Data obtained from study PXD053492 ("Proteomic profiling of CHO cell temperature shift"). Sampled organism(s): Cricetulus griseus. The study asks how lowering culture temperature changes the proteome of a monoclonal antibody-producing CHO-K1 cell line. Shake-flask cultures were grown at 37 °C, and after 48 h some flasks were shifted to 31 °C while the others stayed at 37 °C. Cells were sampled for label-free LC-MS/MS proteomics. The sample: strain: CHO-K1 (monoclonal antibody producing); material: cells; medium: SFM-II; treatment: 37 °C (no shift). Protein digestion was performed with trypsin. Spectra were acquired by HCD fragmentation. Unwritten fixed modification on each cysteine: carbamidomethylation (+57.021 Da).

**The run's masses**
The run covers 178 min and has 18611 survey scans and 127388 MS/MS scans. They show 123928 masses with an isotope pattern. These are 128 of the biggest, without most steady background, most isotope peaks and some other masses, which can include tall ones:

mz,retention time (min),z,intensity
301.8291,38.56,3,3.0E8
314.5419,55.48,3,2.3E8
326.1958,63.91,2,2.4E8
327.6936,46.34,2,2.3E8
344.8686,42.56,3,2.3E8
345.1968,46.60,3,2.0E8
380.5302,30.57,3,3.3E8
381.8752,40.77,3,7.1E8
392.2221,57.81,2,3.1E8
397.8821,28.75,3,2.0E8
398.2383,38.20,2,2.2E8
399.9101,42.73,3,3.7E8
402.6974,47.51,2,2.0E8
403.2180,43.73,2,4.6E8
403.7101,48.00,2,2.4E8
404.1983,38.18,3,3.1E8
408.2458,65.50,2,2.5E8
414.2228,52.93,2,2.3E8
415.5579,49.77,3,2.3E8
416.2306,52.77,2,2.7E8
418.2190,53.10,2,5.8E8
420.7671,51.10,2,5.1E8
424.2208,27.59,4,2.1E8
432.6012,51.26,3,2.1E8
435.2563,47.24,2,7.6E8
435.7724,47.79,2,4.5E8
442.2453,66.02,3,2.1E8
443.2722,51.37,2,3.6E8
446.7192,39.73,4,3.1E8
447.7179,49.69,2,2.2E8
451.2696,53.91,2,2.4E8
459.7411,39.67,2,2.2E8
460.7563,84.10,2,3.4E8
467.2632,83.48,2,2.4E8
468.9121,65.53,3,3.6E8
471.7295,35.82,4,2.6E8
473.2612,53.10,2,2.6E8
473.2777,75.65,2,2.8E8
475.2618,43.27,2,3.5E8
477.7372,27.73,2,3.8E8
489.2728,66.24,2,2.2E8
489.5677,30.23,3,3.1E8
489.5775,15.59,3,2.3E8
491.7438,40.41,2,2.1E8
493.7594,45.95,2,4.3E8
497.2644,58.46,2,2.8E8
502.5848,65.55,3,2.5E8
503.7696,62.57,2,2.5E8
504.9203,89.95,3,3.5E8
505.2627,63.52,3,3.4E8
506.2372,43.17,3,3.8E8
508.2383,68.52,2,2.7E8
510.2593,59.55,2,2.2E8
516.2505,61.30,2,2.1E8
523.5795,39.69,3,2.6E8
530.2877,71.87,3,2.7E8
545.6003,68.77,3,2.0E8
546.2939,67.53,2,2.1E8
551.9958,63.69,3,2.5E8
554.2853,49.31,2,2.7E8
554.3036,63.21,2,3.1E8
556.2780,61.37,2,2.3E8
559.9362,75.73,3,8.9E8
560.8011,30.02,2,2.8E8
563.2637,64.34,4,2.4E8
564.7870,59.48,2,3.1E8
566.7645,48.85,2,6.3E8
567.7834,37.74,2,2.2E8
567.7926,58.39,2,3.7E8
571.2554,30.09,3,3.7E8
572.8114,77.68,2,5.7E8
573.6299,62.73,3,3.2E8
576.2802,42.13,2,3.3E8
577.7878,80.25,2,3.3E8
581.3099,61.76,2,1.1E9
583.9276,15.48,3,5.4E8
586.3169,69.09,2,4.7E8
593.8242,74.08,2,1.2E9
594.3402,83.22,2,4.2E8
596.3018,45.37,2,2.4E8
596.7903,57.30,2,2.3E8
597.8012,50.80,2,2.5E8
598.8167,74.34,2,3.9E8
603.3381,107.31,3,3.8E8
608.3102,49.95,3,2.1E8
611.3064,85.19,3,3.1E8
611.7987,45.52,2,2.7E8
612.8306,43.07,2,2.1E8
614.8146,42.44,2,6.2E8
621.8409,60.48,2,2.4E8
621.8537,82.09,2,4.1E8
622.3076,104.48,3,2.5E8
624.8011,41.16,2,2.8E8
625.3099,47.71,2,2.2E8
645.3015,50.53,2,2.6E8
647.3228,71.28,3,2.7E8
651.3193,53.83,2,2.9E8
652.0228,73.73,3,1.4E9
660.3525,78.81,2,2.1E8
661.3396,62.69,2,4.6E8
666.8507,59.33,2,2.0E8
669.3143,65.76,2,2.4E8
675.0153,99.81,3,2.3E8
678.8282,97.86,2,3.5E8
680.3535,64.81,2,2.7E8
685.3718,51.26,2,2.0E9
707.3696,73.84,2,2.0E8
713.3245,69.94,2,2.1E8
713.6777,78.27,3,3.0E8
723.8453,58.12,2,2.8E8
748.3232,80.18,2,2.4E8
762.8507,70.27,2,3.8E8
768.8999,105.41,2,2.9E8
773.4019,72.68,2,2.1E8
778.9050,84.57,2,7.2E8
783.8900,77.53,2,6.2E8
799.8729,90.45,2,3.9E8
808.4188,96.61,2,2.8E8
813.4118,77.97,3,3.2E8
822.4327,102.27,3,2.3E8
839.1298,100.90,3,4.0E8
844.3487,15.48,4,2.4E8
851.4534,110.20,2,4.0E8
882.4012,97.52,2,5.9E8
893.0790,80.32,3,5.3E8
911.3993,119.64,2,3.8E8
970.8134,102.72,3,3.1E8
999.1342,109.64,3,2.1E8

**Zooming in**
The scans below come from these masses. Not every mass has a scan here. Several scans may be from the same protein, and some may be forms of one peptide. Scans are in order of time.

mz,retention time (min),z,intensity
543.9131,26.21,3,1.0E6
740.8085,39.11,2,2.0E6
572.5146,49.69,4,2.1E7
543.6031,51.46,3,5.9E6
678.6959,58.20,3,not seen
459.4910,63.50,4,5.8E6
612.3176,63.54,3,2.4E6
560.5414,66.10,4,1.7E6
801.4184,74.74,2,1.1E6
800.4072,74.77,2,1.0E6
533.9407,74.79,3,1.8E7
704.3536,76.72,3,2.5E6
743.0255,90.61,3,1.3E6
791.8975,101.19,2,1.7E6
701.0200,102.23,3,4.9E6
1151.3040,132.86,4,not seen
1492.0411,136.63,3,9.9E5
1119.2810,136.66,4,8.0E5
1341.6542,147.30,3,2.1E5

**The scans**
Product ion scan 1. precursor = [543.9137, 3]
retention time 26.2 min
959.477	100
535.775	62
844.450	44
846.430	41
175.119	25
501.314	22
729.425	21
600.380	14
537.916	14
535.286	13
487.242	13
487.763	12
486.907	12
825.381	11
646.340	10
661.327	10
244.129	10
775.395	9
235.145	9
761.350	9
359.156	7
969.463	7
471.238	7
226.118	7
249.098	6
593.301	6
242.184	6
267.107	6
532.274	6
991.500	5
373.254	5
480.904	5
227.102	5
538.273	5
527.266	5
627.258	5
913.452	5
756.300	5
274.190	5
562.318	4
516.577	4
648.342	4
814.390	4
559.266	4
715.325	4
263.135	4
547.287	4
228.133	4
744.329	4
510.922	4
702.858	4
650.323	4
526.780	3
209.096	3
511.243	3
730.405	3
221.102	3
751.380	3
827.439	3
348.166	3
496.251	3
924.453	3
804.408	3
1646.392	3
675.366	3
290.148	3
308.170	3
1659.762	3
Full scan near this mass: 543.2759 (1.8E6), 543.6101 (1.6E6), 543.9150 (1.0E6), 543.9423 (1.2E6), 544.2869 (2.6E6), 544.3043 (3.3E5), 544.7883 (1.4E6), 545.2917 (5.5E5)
Peak identities: y1 (175.119), y2 (290.148), y4 (532.274), y6 (761.350), y9^2+ (559.266), b2 (267.107), b5 (627.258), b6 (756.300), y6-17 (744.329), b2-18 (249.098), b3-18 (348.166), precursor-18^3+ (537.916)
Best candidate: EHVM[Oxidation]NEIDNNKDR, probability 90%
Probable second peptide in the scan: KDDEVQVVR (2+, m/z 544.29): b2 (244.129), y2 (274.190), b3 (359.156), y3 (373.254), y4 (501.314), y5 (600.380), b6 (715.325), y6 (729.425), b7 (814.390), y7 (844.450), y8 (959.477)

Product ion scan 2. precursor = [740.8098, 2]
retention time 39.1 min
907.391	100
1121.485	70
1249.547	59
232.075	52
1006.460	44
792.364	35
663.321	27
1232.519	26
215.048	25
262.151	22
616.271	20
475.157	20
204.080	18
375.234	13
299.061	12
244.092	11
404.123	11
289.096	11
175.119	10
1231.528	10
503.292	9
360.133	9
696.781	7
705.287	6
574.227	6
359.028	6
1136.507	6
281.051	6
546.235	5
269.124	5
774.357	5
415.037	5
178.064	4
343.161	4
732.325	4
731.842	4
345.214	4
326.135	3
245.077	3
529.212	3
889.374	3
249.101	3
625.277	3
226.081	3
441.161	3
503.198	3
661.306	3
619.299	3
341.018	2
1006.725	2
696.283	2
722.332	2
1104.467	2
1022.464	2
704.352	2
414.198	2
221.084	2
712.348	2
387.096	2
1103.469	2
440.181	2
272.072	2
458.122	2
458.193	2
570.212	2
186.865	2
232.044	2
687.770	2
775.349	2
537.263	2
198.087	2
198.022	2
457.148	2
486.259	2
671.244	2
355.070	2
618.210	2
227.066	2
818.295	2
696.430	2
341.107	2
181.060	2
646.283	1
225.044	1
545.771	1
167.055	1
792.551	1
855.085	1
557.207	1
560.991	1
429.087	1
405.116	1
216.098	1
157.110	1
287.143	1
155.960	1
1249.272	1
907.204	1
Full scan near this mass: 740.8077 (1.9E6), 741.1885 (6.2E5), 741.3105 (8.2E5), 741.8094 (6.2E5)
Peak identities: y1 (175.119), y2 (262.151), y3 (375.234), y4 (503.292), y5 (663.321), y6 (792.364), y7 (907.391), y8 (1006.460), y9 (1121.485), y10 (1249.547), y10^2+ (625.277), y11^2+ (705.287), b2 (232.075), b3 (360.133), b4 (475.157), b5 (574.227), b7 (818.295), y1-18 (157.110), y6-18 (774.357), y7-18 (889.374), y9-18 (1103.469), y9-17 (1104.467), y10-18 (1231.528), y10-17 (1232.519), y10-18^2+ (616.271), y11-18^2+ (696.283), y11-17^2+ (696.781), b4-18 (457.148), b5-17 (557.207), b6-18 (671.244), a2 (204.080), a5 (546.235), internal-QD-28 (216.098), internal-DE-18 (227.066), internal-QD (244.092), internal-DE (245.077), internal-CQ (289.096), internal-QDV (343.161), internal-CQD (404.123)
Best candidate: ACQDVDECQLSR, probability 99%

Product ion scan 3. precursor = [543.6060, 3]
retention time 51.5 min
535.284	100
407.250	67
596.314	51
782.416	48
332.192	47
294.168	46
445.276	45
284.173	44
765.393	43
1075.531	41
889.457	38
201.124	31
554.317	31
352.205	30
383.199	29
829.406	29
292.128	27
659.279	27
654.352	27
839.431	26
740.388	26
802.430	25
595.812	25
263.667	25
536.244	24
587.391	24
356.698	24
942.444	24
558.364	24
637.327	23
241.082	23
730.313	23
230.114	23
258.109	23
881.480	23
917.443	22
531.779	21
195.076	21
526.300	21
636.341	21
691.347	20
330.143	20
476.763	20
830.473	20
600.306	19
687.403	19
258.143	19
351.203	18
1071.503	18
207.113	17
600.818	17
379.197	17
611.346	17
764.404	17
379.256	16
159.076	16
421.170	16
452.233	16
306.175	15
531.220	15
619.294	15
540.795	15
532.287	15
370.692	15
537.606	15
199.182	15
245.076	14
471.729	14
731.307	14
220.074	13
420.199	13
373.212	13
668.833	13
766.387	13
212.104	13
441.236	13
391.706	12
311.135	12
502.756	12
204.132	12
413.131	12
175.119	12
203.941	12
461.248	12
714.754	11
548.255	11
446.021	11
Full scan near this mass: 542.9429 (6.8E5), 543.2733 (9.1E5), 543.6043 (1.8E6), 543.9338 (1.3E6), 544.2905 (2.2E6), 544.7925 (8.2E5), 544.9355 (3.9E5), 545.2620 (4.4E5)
Peak identities: y2 (284.173), y3^2+ (207.113), y4 (526.300), y5 (654.352), y6 (782.416), y6^2+ (391.706), y7 (881.480), y8^2+ (476.763), y9^2+ (540.795), b2 (258.109), b3 (421.170), y5-18 (636.341), y5-17 (637.327), y6-18 (764.404), y6-17 (765.393), y6-17^2+ (383.199), y9-18^2+ (531.779), y9-17^2+ (532.287), y10-18^2+ (595.812), y10-17^2+ (596.314), b2-17 (241.082), b4-18 (531.220), b5-18 (659.279), b6-18 (730.313), b6-17 (731.307), a2 (230.114), precursor-18^3+ (537.606)
Best candidate: QEYQQAVQQLEHK, probability 99%

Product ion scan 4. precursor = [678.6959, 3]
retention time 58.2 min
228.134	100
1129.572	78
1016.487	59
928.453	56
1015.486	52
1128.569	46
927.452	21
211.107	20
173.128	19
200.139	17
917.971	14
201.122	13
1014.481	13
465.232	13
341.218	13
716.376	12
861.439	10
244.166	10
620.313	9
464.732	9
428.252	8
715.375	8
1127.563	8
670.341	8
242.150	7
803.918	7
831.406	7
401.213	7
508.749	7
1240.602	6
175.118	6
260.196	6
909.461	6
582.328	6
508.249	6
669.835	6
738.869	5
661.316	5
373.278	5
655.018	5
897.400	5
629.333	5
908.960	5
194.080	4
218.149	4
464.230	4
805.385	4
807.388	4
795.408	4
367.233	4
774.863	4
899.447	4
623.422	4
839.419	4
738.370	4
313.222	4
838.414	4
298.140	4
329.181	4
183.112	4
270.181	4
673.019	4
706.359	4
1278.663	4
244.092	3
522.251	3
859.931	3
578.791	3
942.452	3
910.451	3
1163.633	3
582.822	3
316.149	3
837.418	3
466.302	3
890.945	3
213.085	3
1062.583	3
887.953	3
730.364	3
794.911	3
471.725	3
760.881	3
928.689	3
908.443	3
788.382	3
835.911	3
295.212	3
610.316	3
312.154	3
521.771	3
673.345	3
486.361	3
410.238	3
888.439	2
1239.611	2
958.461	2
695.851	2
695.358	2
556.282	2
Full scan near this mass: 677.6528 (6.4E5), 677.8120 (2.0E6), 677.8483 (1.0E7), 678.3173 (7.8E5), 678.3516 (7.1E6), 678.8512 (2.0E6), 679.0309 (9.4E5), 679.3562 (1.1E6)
Peak identities: y2 (260.196), y3 (373.278), y4 (486.361), y5 (623.422), y9 (1062.583), y10 (1163.633), y10^2+ (582.328), y11 (1278.663), y14^2+ (803.918), y15^2+ (861.439), y16^2+ (917.971), y17^3+ (655.018), b2 (200.139), b3 (313.222), b4 (428.252), b14^2+ (774.863), b15^2+ (831.406), b16^2+ (887.953), y12-17^2+ (695.358), y14-18^2+ (794.911), y14-17^2+ (795.408), y16-18^2+ (908.960), y16-17^2+ (909.461), b2-17 (183.112), b3-18 (295.212), b4-18 (410.238), precursor-17^3+ (673.019)
Best candidate: AKLDSLQDTGMNHHLLLK, probability 99%
Probable second peptide in the scan: VQISPDSGGLPER (2+, m/z 677.85): y1 (175.118), b2 (228.134), b3 (341.218), y3 (401.213), y7 (715.375), y9 (927.452), y10 (1014.481), y11 (1127.563)

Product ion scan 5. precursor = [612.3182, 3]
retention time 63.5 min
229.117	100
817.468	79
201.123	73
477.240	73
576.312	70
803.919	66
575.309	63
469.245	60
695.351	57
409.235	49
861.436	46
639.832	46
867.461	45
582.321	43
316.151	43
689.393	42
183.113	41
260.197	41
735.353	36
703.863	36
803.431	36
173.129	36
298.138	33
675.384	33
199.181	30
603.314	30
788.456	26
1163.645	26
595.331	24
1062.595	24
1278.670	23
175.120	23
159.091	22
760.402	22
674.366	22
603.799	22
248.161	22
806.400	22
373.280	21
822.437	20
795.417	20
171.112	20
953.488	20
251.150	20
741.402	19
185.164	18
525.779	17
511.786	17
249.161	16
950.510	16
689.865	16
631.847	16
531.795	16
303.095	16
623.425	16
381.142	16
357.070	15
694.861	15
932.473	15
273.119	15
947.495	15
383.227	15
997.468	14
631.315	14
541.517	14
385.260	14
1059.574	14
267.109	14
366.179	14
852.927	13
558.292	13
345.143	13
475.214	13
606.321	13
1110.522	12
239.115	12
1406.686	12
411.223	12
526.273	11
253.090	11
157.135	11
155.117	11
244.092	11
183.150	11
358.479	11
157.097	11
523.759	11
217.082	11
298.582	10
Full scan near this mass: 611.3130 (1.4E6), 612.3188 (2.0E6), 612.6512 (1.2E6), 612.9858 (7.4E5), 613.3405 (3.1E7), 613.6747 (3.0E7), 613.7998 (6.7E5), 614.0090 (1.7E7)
Relative to scan 4, the neutral mass is about 199.13 Da lighter. Shared peaks include scan 4's y3, y5, y9, y10, y10^2+, y11, y14^2+ and y15^2+. Shifted by that mass: that scan's b4 to 229.117 (b2 here).
Peak identities: y2 (260.197), y3 (373.280), y5 (623.425), y9 (1062.595), y9^2+ (531.795), y10 (1163.645), y10^2+ (582.321), y11 (1278.670), y11^2+ (639.832), y12^2+ (703.863), y13^2+ (760.402), y14^2+ (803.919), y15^2+ (861.436), b2 (229.117), b3 (316.151), y11-17^2+ (631.315), y12-18^2+ (694.861), y12-17^2+ (695.351), y14-17^2+ (795.417), y15-17^2+ (852.927), b3-18 (298.138), b4-18 (411.223), a2 (201.123), precursor-18^3+ (606.321), internal-QDT (345.143)
Best candidate: LDSLQDTGMNHHLLLK, probability 99%

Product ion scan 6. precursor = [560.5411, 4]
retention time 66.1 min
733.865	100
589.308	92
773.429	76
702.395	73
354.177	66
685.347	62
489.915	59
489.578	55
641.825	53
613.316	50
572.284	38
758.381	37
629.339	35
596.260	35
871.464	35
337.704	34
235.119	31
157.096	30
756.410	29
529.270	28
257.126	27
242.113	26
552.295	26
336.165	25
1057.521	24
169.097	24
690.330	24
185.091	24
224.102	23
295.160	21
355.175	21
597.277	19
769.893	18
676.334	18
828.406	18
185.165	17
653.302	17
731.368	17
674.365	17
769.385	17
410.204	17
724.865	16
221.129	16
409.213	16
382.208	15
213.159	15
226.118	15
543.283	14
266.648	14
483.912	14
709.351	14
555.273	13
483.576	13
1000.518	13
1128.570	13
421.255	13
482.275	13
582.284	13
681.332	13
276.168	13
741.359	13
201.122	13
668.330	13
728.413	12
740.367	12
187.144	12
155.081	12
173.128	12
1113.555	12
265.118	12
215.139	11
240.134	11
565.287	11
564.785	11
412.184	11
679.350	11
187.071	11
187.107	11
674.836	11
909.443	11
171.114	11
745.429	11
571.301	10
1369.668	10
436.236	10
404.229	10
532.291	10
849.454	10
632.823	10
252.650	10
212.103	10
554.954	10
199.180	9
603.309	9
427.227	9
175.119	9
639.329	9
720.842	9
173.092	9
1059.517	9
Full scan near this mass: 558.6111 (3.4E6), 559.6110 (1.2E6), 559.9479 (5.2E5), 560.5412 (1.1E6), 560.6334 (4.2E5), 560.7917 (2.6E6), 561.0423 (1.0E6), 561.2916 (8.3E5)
Peak identities: y2 (257.126), y3 (354.177), y4 (482.275), y5 (629.339), y6 (758.381), y7 (871.464), y7^2+ (436.236), y8 (1000.518), y9 (1057.521), y9^2+ (529.270), y10 (1128.570), y10^2+ (564.785), y11^2+ (613.316), y11^3+ (409.213), y12^2+ (641.825), y13 (1369.668), y13^2+ (685.347), y14^2+ (733.865), y14^3+ (489.578), y15^2+ (769.385), b2 (276.168), b3 (404.229), b4 (532.291), b4^2+ (266.648), b5 (589.308), b5^2+ (295.160), b6 (702.395), b7 (773.429), y3-18 (336.165), y6-18 (740.367), y6-17 (741.359), y12-18^2+ (632.823), y14-18^2+ (724.865), b5-18 (571.301), b5-17 (572.284), b7-17 (756.410), b8-17^2+ (427.227), b14-17^2+ (676.334), internal-GP (155.081), internal-PS-28 (157.096), internal-AP (169.097), internal-GI (171.114), internal-PS (185.091), internal-GE (187.071), internal-PSG-18 (224.102), internal-GPA (226.118), internal-PH (235.119), internal-PSG (242.113), internal-PSGPA (410.204), y14^3+ iso1 (489.915), y10^2+ iso1 (565.287), y15^2+ iso1 (769.893)
Best candidate: KFQQGIAPSGPAGELEFKPHT, probability 99%

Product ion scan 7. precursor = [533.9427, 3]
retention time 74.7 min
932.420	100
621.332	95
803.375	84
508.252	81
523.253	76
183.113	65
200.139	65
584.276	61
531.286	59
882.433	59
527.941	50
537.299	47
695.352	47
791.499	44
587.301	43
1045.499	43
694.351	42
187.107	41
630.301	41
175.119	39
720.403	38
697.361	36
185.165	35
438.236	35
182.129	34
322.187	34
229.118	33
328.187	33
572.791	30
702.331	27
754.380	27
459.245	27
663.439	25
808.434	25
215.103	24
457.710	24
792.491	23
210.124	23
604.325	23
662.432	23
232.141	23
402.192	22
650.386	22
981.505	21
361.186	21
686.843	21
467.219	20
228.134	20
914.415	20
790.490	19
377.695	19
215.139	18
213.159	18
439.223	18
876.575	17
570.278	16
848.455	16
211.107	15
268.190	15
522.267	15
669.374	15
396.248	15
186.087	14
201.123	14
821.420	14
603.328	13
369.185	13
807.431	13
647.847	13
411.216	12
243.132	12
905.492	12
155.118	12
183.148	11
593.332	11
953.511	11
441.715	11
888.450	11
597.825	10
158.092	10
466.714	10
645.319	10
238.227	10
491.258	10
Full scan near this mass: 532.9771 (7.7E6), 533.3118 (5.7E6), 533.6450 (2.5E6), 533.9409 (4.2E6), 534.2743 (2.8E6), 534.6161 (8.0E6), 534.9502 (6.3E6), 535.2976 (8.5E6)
Peak identities: y1 (175.119), y2 (322.187), y3 (459.245), y4 (587.301), y5 (702.331), y6 (803.375), y6^2+ (402.192), y7 (932.420), y7^2+ (466.714), y8 (1045.499), y8^2+ (523.253), y9^2+ (572.791), y10^2+ (630.301), y11^2+ (686.843), y12^3+ (491.258), b2 (228.134), y1-17 (158.092), y4-17 (570.278), y7-18 (914.415), y7-18^2+ (457.710), b2-18 (210.124), b2-17 (211.107), b4-18 (438.236), b4-17 (439.223), b5-18 (537.299), b6-18 (650.386), a2 (200.139), precursor-18^3+ (527.941), internal-VID (328.187)
Best candidate: QVIDVLETDQHFR, probability 99%
Probable second peptide in the scan: RPSENLGQVLFGER (3+, m/z 534.61): y4 (508.252), b5 (584.276), y5 (621.332), b6 (697.361), y6 (720.403), b7 (754.380), y7 (848.455), b9 (981.505)

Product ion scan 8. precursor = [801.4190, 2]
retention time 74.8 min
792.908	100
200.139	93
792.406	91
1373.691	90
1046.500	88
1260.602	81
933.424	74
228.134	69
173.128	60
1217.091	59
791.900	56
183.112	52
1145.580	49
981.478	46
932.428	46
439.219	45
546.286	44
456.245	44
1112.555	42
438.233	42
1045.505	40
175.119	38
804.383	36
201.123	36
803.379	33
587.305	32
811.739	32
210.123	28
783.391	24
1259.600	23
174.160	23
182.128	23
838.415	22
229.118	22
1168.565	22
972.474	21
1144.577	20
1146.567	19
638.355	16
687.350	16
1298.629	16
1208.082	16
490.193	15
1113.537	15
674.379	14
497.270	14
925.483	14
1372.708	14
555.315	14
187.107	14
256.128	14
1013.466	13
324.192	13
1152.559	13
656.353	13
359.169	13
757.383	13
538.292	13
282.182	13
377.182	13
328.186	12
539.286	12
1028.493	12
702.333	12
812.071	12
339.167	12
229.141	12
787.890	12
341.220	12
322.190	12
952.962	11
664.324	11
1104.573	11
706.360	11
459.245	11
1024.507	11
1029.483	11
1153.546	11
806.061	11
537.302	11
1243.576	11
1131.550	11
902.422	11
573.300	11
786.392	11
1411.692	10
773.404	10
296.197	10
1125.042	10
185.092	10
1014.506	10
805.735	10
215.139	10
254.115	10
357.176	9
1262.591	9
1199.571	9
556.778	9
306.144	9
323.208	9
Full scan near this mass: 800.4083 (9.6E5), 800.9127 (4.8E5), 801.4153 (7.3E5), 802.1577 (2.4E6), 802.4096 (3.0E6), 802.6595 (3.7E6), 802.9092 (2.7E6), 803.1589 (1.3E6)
Peak identities: y1 (175.119), y2 (322.190), y3 (459.245), y4 (587.305), y5 (702.333), y6 (803.379), y7 (932.428), y8 (1045.505), y9 (1144.577), y10 (1259.600), b2 (228.134), b3 (341.220), b4 (456.245), b5 (555.315), b2-18 (210.123), b3-18 (323.208), b3-17 (324.192), b4-18 (438.233), b4-17 (439.219), b5-18 (537.302), b5-17 (538.292), a2 (200.139), precursor-17^2+ (791.900), internal-VID (328.186), precursor-17^2+ iso1 (792.406), precursor-17^2+ iso2 (792.908), y6 iso1 (804.383), y7 iso1 (933.424), y8 iso1 (1046.500), y9 iso1 (1145.580), y10 iso1 (1260.602)
Best candidate: QVIDVLETDQHFR as its M+2 isotope, probability 90%

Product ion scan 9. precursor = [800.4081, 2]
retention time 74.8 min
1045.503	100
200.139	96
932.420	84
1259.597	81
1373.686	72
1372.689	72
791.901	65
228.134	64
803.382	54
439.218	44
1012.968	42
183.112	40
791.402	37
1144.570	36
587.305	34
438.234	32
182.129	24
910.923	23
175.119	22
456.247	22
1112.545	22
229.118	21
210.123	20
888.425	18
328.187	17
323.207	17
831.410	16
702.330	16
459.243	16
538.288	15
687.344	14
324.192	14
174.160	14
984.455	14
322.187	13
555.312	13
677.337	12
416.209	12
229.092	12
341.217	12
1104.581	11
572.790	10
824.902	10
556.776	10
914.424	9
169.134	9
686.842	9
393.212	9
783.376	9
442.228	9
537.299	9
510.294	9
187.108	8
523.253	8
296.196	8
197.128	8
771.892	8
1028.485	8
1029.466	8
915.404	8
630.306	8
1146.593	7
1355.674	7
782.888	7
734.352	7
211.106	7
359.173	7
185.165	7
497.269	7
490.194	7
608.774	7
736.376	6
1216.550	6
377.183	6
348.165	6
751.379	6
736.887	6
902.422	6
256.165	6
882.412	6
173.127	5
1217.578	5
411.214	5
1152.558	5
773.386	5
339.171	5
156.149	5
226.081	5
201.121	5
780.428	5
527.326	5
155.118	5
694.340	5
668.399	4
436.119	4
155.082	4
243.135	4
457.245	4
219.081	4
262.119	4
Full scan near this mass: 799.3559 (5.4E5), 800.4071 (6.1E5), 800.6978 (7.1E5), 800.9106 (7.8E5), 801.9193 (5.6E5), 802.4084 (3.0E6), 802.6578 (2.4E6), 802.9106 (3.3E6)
Same neutral mass as scan 7, in a different charge state and at about the same time. Shared peaks include that scan's y5, y6, y7, y8, y8^2+, y9^2+, y10^2+ and y11^2+.
Peak identities: y1 (175.119), y2 (322.187), y3 (459.243), y4 (587.305), y5 (702.330), y6 (803.382), y7 (932.420), y8 (1045.503), y8^2+ (523.253), y9 (1144.570), y9^2+ (572.790), y10 (1259.597), y10^2+ (630.306), y11 (1372.689), y11^2+ (686.842), y12^2+ (736.376), b2 (228.134), b3 (341.217), b4 (456.247), b5 (555.312), b6 (668.399), y7-17 (915.404), y8-17 (1028.485), b2-18 (210.123), b2-17 (211.106), b3-18 (323.207), b3-17 (324.192), b4-18 (438.234), b4-17 (439.218), b5-18 (537.299), b5-17 (538.288), a2 (200.139), precursor-18^2+ (791.402), precursor-17^2+ (791.901), internal-ID-28 (201.121), internal-ID (229.118), internal-LE (243.135), internal-VID (328.187), y11^2+ iso1 (687.344), y11 iso1 (1373.686)
Best candidate: QVIDVLETDQHFR, probability 99%

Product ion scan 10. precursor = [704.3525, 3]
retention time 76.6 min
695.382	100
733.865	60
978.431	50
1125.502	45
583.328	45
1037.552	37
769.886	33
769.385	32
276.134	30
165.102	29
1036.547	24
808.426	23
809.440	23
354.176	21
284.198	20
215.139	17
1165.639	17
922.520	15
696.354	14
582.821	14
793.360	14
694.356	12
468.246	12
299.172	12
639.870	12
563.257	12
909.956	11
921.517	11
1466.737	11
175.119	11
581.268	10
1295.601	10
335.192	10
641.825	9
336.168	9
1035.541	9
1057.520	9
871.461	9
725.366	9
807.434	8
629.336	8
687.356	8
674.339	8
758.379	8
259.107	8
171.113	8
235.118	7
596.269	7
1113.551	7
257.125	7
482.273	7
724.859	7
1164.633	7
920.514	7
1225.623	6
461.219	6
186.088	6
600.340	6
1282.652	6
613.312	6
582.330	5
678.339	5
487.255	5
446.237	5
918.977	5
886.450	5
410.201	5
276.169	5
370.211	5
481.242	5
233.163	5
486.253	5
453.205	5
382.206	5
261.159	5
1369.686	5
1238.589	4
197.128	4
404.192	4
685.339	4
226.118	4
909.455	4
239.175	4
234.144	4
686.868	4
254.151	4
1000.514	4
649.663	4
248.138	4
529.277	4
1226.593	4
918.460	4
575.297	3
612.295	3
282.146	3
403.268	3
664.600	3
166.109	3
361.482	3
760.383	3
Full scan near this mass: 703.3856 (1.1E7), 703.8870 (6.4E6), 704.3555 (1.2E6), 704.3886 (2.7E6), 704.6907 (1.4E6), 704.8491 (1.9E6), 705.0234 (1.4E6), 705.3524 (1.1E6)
Against scan 6, this peptide measures about 128.10 Da lighter. Shared peaks include that scan's y9, y9^2+, y11^2+, y12^2+, y13, y13^2+, y14^2+ and y15^2+. Shifted by that mass: scan 6's b3 to 276.134 (b2 here), b4 to 404.192 (b3 here), b5 to 461.219 (b4 here).
Peak identities: y2 (257.125), y3 (354.176), y4 (482.273), y5 (629.336), y6 (758.379), y7 (871.461), y8 (1000.514), y9 (1057.520), y9^2+ (529.277), y11 (1225.623), y11^2+ (613.312), y12 (1282.652), y12^2+ (641.825), y13 (1369.686), y13^2+ (685.339), y14 (1466.737), y14^2+ (733.865), y15^2+ (769.385), y18^2+ (918.460), b2 (276.134), b3 (404.192), b4 (461.219), b9 (886.450), y3-18 (336.168), y14-18^2+ (724.859), y15-18^2+ (760.383), y18-18^2+ (909.455), y18-17^2+ (909.956), b2-17 (259.107), b7-17 (725.366), b18-18^2+ (918.977), a2 (248.138), internal-GPA (226.118), internal-QGI (299.172), internal-QGIA (370.211), internal-PSGPA (410.201), internal-PAGEL (468.246), y15^2+ iso1 (769.886)
Best candidate: FQQGIAPSGPAGELEFKPHT, probability 99%
Probable second peptide in the scan: IGIFGQDEDVTSK (2+, m/z 704.85): b2 (171.113), y2 (234.144), b3 (284.198), y3 (335.192), y7 (793.360), y9 (978.431), y10 (1125.502), y11 (1238.589)

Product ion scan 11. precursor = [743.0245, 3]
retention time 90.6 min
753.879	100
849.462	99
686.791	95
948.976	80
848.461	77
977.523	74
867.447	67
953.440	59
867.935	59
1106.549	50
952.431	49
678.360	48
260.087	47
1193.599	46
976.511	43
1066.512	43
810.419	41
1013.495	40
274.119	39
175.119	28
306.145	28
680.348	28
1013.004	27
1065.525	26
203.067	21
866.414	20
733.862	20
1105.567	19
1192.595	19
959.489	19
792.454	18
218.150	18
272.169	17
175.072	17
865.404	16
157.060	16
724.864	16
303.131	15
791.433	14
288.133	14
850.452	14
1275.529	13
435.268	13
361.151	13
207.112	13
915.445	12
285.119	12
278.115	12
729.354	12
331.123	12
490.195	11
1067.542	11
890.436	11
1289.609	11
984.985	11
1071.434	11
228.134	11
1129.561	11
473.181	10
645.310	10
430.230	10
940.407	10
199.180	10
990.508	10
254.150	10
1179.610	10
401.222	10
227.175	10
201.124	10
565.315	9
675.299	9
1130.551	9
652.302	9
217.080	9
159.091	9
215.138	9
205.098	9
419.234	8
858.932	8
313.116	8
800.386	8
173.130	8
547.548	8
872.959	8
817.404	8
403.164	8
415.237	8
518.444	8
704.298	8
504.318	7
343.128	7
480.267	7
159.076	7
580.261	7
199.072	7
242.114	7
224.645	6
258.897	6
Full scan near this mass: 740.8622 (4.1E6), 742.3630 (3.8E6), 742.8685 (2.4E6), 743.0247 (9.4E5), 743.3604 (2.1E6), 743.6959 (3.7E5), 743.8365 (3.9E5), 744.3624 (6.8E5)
Peak identities: y2 (218.150), y12^2+ (680.348), y13^2+ (753.879), y14^2+ (810.419), y15^2+ (867.447), y16^2+ (948.976), y18^2+ (1013.004), b2 (203.067), b3 (260.087), b4 (331.123), y2-17 (201.124), y15-17^2+ (858.932), b4-18 (313.116), b7-17 (704.298), b17-17^2+ (940.407), a2 (175.072), a4 (303.131)
Best candidate: SDGAYNIFANDRESIENLAK, probability 90%
Probable second peptide in the scan: GSFSEQGINEFLR (2+, m/z 742.36): y1 (175.119), y3 (435.268), y5 (678.360), y7 (848.461), y9 (1105.567), y10 (1192.595)

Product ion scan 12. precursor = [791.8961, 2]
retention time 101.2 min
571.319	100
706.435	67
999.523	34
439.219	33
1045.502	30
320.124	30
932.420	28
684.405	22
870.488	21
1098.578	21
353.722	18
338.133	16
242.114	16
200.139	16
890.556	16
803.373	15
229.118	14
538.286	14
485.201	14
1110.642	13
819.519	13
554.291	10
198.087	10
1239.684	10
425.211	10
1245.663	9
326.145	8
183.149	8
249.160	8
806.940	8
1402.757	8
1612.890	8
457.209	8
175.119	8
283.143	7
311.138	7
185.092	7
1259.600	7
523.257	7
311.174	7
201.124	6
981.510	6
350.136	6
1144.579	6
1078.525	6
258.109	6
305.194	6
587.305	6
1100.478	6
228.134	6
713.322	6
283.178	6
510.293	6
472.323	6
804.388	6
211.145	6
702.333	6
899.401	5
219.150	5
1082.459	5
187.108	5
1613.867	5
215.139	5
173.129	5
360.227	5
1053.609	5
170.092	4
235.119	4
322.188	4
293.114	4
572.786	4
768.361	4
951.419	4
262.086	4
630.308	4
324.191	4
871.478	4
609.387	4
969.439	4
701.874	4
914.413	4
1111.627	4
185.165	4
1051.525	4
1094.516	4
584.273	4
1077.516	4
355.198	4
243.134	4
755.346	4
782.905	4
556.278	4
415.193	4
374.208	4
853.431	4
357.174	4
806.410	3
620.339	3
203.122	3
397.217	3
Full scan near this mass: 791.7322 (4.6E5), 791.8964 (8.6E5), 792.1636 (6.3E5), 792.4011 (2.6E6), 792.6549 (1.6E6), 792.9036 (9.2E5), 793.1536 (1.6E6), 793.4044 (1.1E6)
Compared with scan 9, this peptide measures about 17.02 Da lighter. Recurring here: that scan's y6, y7, y8, y8^2+, y9, y9^2+, y10 and y10^2+. Moved by the same mass: scan 9's b3 to 324.191, b4 to 439.219, b5 to 538.286.
Peak identities: y1 (175.119), y2 (322.188), y4 (587.305), y5 (702.333), y6 (803.373), y7 (932.420), y8 (1045.502), y8^2+ (523.257), y9 (1144.579), y9^2+ (572.786), y10 (1259.600), y10^2+ (630.308), b3 (324.191), b4 (439.219), b5 (538.286), y7-18 (914.413), a5 (510.293)
Best candidate: [Gln->pyro-Glu]-QVIDVLETDQHFR, probability 99%

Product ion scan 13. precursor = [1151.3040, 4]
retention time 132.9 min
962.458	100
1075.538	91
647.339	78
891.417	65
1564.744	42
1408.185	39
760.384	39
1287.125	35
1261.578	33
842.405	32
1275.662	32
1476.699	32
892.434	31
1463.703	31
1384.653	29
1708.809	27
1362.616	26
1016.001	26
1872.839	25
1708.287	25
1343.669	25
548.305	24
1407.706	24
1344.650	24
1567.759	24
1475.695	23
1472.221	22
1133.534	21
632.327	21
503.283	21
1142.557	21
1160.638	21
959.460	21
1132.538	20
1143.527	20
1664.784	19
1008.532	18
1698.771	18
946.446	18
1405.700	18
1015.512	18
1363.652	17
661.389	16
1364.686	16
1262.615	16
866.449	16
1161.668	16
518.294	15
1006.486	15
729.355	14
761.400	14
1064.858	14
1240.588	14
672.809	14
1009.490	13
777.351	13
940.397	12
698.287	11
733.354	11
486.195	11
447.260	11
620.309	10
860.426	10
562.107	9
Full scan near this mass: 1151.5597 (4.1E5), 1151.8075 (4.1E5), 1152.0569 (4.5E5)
Peak identities: y4 (503.283), y5 (632.327), y6 (760.384), y7 (891.417), y8 (962.458), y9 (1075.538), y11 (1275.662), y13 (1567.759), y21^2+ (1287.125), y22^2+ (1343.669), y23^2+ (1407.706), b4 (518.294), b5 (647.339), b8 (946.446), b9 (1132.538), b10 (1261.578), b11 (1362.616), b12 (1475.695), b17^2+ (1015.512), b7-17 (842.405), b11-18^2+ (672.809), b12-18^2+ (729.355), b17-18^2+ (1006.486), b28-18^2+ (1698.771), internal-PDSW (486.195), b9 iso1 (1133.534), b12 iso1 (1476.699)
Best candidate: KEFLEPDSWETLGQQQLFTEEELKEYESIIAMQENELK, probability 90%

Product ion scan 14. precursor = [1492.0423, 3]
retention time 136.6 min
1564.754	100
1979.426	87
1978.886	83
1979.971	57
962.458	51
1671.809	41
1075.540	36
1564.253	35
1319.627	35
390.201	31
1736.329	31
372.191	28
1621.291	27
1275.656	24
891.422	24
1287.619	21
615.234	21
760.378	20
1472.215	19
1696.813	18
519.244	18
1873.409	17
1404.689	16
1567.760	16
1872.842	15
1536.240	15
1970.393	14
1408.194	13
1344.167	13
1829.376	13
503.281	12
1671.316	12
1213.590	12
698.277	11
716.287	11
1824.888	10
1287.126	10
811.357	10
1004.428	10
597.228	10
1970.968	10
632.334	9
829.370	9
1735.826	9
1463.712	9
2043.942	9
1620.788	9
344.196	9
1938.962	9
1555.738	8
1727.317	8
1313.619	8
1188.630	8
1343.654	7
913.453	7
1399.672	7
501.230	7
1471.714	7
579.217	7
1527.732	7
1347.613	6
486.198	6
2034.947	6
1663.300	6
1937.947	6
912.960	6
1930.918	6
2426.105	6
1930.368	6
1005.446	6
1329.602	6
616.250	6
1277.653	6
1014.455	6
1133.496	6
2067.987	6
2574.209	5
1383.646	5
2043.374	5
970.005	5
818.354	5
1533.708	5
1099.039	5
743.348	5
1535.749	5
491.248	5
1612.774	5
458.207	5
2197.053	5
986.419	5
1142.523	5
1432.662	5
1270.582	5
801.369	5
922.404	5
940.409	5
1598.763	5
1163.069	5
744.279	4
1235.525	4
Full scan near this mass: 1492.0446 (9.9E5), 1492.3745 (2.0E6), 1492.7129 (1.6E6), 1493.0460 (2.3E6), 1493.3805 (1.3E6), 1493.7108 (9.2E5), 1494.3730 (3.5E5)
Compared with scan 13, the neutral mass is about 128.08 Da lighter. The peaks in common include scan 13's y6, y7, y8, y9, y11, y13, y21^2+ and y22^2+. Shifted by that mass: that scan's b8 to 818.354 (b7 here), b10 to 1133.496 (b9 here), b12 to 1347.613 (b11 here).
Peak identities: y4 (503.281), y5 (632.334), y6 (760.378), y7 (891.422), y8 (962.458), y9 (1075.540), y10 (1188.630), y11 (1275.656), y12 (1404.689), y13 (1567.760), y14 (1696.813), y15 (1824.888), y15^2+ (912.960), y19^2+ (1163.069), y20^2+ (1213.590), y21^2+ (1287.126), y22^2+ (1343.654), y24^2+ (1471.714), y25^2+ (1535.749), y26^2+ (1564.253), y27^2+ (1620.788), y28^2+ (1671.316), y29^2+ (1735.826), b3 (390.201), b4 (519.244), b7 (818.354), b8 (1004.428), b9 (1133.496), b11 (1347.613), y6-17 (743.348), y26-17^2+ (1555.738), y29-17^2+ (1727.317), b3-18 (372.191), b4-18 (501.230), b8-18 (986.419), b11-18 (1329.602), b34-17^2+ (2034.947), a4 (491.248), internal-PDSW (486.198), internal-PDSWET (716.287), y21^2+ iso1 (1287.619), y22^2+ iso1 (1344.167), y24^2+ iso1 (1472.215), y25^2+ iso1 (1536.240), y26^2+ iso1 (1564.754), y27^2+ iso1 (1621.291), y28^2+ iso1 (1671.809), y29^2+ iso1 (1736.329)
Best candidate: EFLEPDSWETLGQQQLFTEEELKEYESIIAMQENELK, probability 99%

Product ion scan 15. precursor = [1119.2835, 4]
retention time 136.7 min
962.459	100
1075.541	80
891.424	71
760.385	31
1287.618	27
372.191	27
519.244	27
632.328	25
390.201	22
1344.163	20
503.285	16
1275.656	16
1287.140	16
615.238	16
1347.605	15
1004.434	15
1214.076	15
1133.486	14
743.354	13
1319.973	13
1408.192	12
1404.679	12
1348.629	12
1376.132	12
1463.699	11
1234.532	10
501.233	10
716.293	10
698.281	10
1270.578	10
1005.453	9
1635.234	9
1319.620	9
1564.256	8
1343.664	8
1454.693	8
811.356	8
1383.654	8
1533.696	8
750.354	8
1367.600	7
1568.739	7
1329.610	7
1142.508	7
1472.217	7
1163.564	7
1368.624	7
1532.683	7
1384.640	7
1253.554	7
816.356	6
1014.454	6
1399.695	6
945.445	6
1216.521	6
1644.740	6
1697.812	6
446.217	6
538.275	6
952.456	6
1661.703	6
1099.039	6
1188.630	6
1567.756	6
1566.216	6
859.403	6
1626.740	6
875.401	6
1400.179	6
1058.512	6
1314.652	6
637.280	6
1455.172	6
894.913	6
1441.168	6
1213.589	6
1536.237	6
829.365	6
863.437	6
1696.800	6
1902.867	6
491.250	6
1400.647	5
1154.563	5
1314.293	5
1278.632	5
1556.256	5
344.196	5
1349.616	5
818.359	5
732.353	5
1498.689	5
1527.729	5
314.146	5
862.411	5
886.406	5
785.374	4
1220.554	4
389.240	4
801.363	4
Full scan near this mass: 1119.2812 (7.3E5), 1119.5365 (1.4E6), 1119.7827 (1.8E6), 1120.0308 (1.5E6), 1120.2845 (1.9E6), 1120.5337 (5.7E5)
The same neutral mass as scan 14, at another charge and at about the same time. Recurring here: that scan's y11, y12, y13, y14, y20^2+, y21^2+, y22^2+ and y26^2+.
Peak identities: y3 (389.240), y4 (503.285), y5 (632.328), y6 (760.385), y7 (891.424), y7^2+ (446.217), y8 (962.459), y9 (1075.541), y9^2+ (538.275), y10 (1188.630), y11 (1275.656), y12 (1404.679), y13 (1567.756), y14 (1696.800), y20^2+ (1213.589), y21^2+ (1287.140), y22^2+ (1343.664), y26^2+ (1564.256), b3 (390.201), b4 (519.244), b7 (818.359), b8 (1004.434), b9 (1133.486), b10 (1234.532), b11 (1347.605), b13 (1532.683), y6-17 (743.354), y8-17 (945.445), y9-17 (1058.512), y19-17^2+ (1154.563), b3-18 (372.191), b4-18 (501.233), b10-18 (1216.521), b11-18 (1329.610), b27-17^2+ (1635.234), a4 (491.250), a11 (1319.620), internal-GQQ (314.146), internal-PDSWE (615.238), internal-PDSWET (716.293), y22^2+ iso1 (1344.163), b13 iso1 (1533.696), y14 iso1 (1697.812)
Best candidate: EFLEPDSWETLGQQQLFTEEELKEYESIIAMQENELK, probability 99%

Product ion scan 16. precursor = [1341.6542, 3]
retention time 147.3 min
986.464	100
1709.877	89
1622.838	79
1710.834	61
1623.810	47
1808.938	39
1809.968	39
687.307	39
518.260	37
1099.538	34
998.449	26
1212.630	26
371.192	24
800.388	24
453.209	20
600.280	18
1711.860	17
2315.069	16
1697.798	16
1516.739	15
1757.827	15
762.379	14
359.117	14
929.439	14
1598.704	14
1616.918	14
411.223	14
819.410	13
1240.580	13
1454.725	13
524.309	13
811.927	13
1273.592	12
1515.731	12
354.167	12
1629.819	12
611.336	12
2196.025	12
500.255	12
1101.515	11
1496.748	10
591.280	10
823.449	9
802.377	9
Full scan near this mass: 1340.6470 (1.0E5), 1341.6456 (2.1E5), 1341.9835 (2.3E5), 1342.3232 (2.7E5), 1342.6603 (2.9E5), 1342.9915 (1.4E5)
Peak identities: y3 (453.209), y4 (600.280), y5 (687.307), y6 (800.388), y7 (929.439), y8 (986.464), y9 (1099.538), y10 (1212.630), y12 (1454.725), y14 (1622.838), y14^2+ (811.927), y15 (1709.877), y16 (1808.938), b3 (371.192), b4 (518.260), b6 (762.379), b7 (819.410), b10 (1101.515), b12 (1273.592), b14 (1515.731), b16 (1757.827), y28-18^2+ (1516.739), b3-17 (354.167), b4-18 (500.255), b7-17 (802.377), internal-AGDD (359.117), internal-PALE (411.223), internal-PALEL (524.309)
Best candidate: QELFPFGPGQGDLELEAGDDVVSPALELIGELSFYDR, probability 99%

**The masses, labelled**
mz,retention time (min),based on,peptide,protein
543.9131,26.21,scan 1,EHVM[Oxidation]NEIDNNKDR,Nucleobindin 2 (A0A8C2LRY5)
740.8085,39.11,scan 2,ACQDVDECQLSR,Nidogen-1 (A0A8C2LYQ4)
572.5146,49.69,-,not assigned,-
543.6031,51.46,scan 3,QEYQQAVQQLEHK,Nucleobindin 2 (A0A8C2LRY5)
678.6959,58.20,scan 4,AKLDSLQDTGMNHHLLLK,Nucleobindin 2 (A0A8C2LRY5)
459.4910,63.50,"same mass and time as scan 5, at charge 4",LDSLQDTGMNHHLLLK,Nucleobindin 2 (A0A8C2LRY5)
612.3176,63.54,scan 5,LDSLQDTGMNHHLLLK,Nucleobindin 2 (A0A8C2LRY5)
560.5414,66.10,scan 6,KFQQGIAPSGPAGELEFKPHT,Nucleobindin 2 (A0A8C2LRY5)
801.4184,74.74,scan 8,QVIDVLETDQHFR as its M+2 isotope,Nucleobindin 2 (A0A8C2LRY5)
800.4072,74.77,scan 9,QVIDVLETDQHFR,Nucleobindin 2 (A0A8C2LRY5)
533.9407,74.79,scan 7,QVIDVLETDQHFR,Nucleobindin 2 (A0A8C2LRY5)
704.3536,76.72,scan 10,FQQGIAPSGPAGELEFKPHT,Nucleobindin 2 (A0A8C2LRY5)
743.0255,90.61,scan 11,SDGAYNIFANDRESIENLAK,Nidogen-1 (A0A8C2LYQ4)
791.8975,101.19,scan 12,[Gln->pyro-Glu]-QVIDVLETDQHFR,Nucleobindin 2 (A0A8C2LRY5)
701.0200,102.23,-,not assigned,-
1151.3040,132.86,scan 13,KEFLEPDSWETLGQQQLFTEEELKEYESIIAMQENELK,Nucleobindin 2 (A0A8C2LRY5)
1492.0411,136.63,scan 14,EFLEPDSWETLGQQQLFTEEELKEYESIIAMQENELK,Nucleobindin 2 (A0A8C2LRY5)
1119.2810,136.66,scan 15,EFLEPDSWETLGQQQLFTEEELKEYESIIAMQENELK,Nucleobindin 2 (A0A8C2LRY5)
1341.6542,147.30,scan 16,QELFPFGPGQGDLELEAGDDVVSPALELIGELSFYDR,Nidogen-1 (A0A8C2LYQ4)

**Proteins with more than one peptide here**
- Scans 1, 3, 4, 5, 6, 7, 8, 9, 10, 12, 13, 14 and 15: 9 peptides of Nucleobindin 2 (A0A8C2LRY5). These scans cover residues 60-72, 120-137, 299-311, 325-362 and 387-420 of its 420 residues.
- Scans 2, 11 and 16: 3 peptides of Nidogen-1 (LOC100766031, A0A8C2LYQ4). These scans cover residues 32-68, 232-251 and 798-809 of its 1246 residues.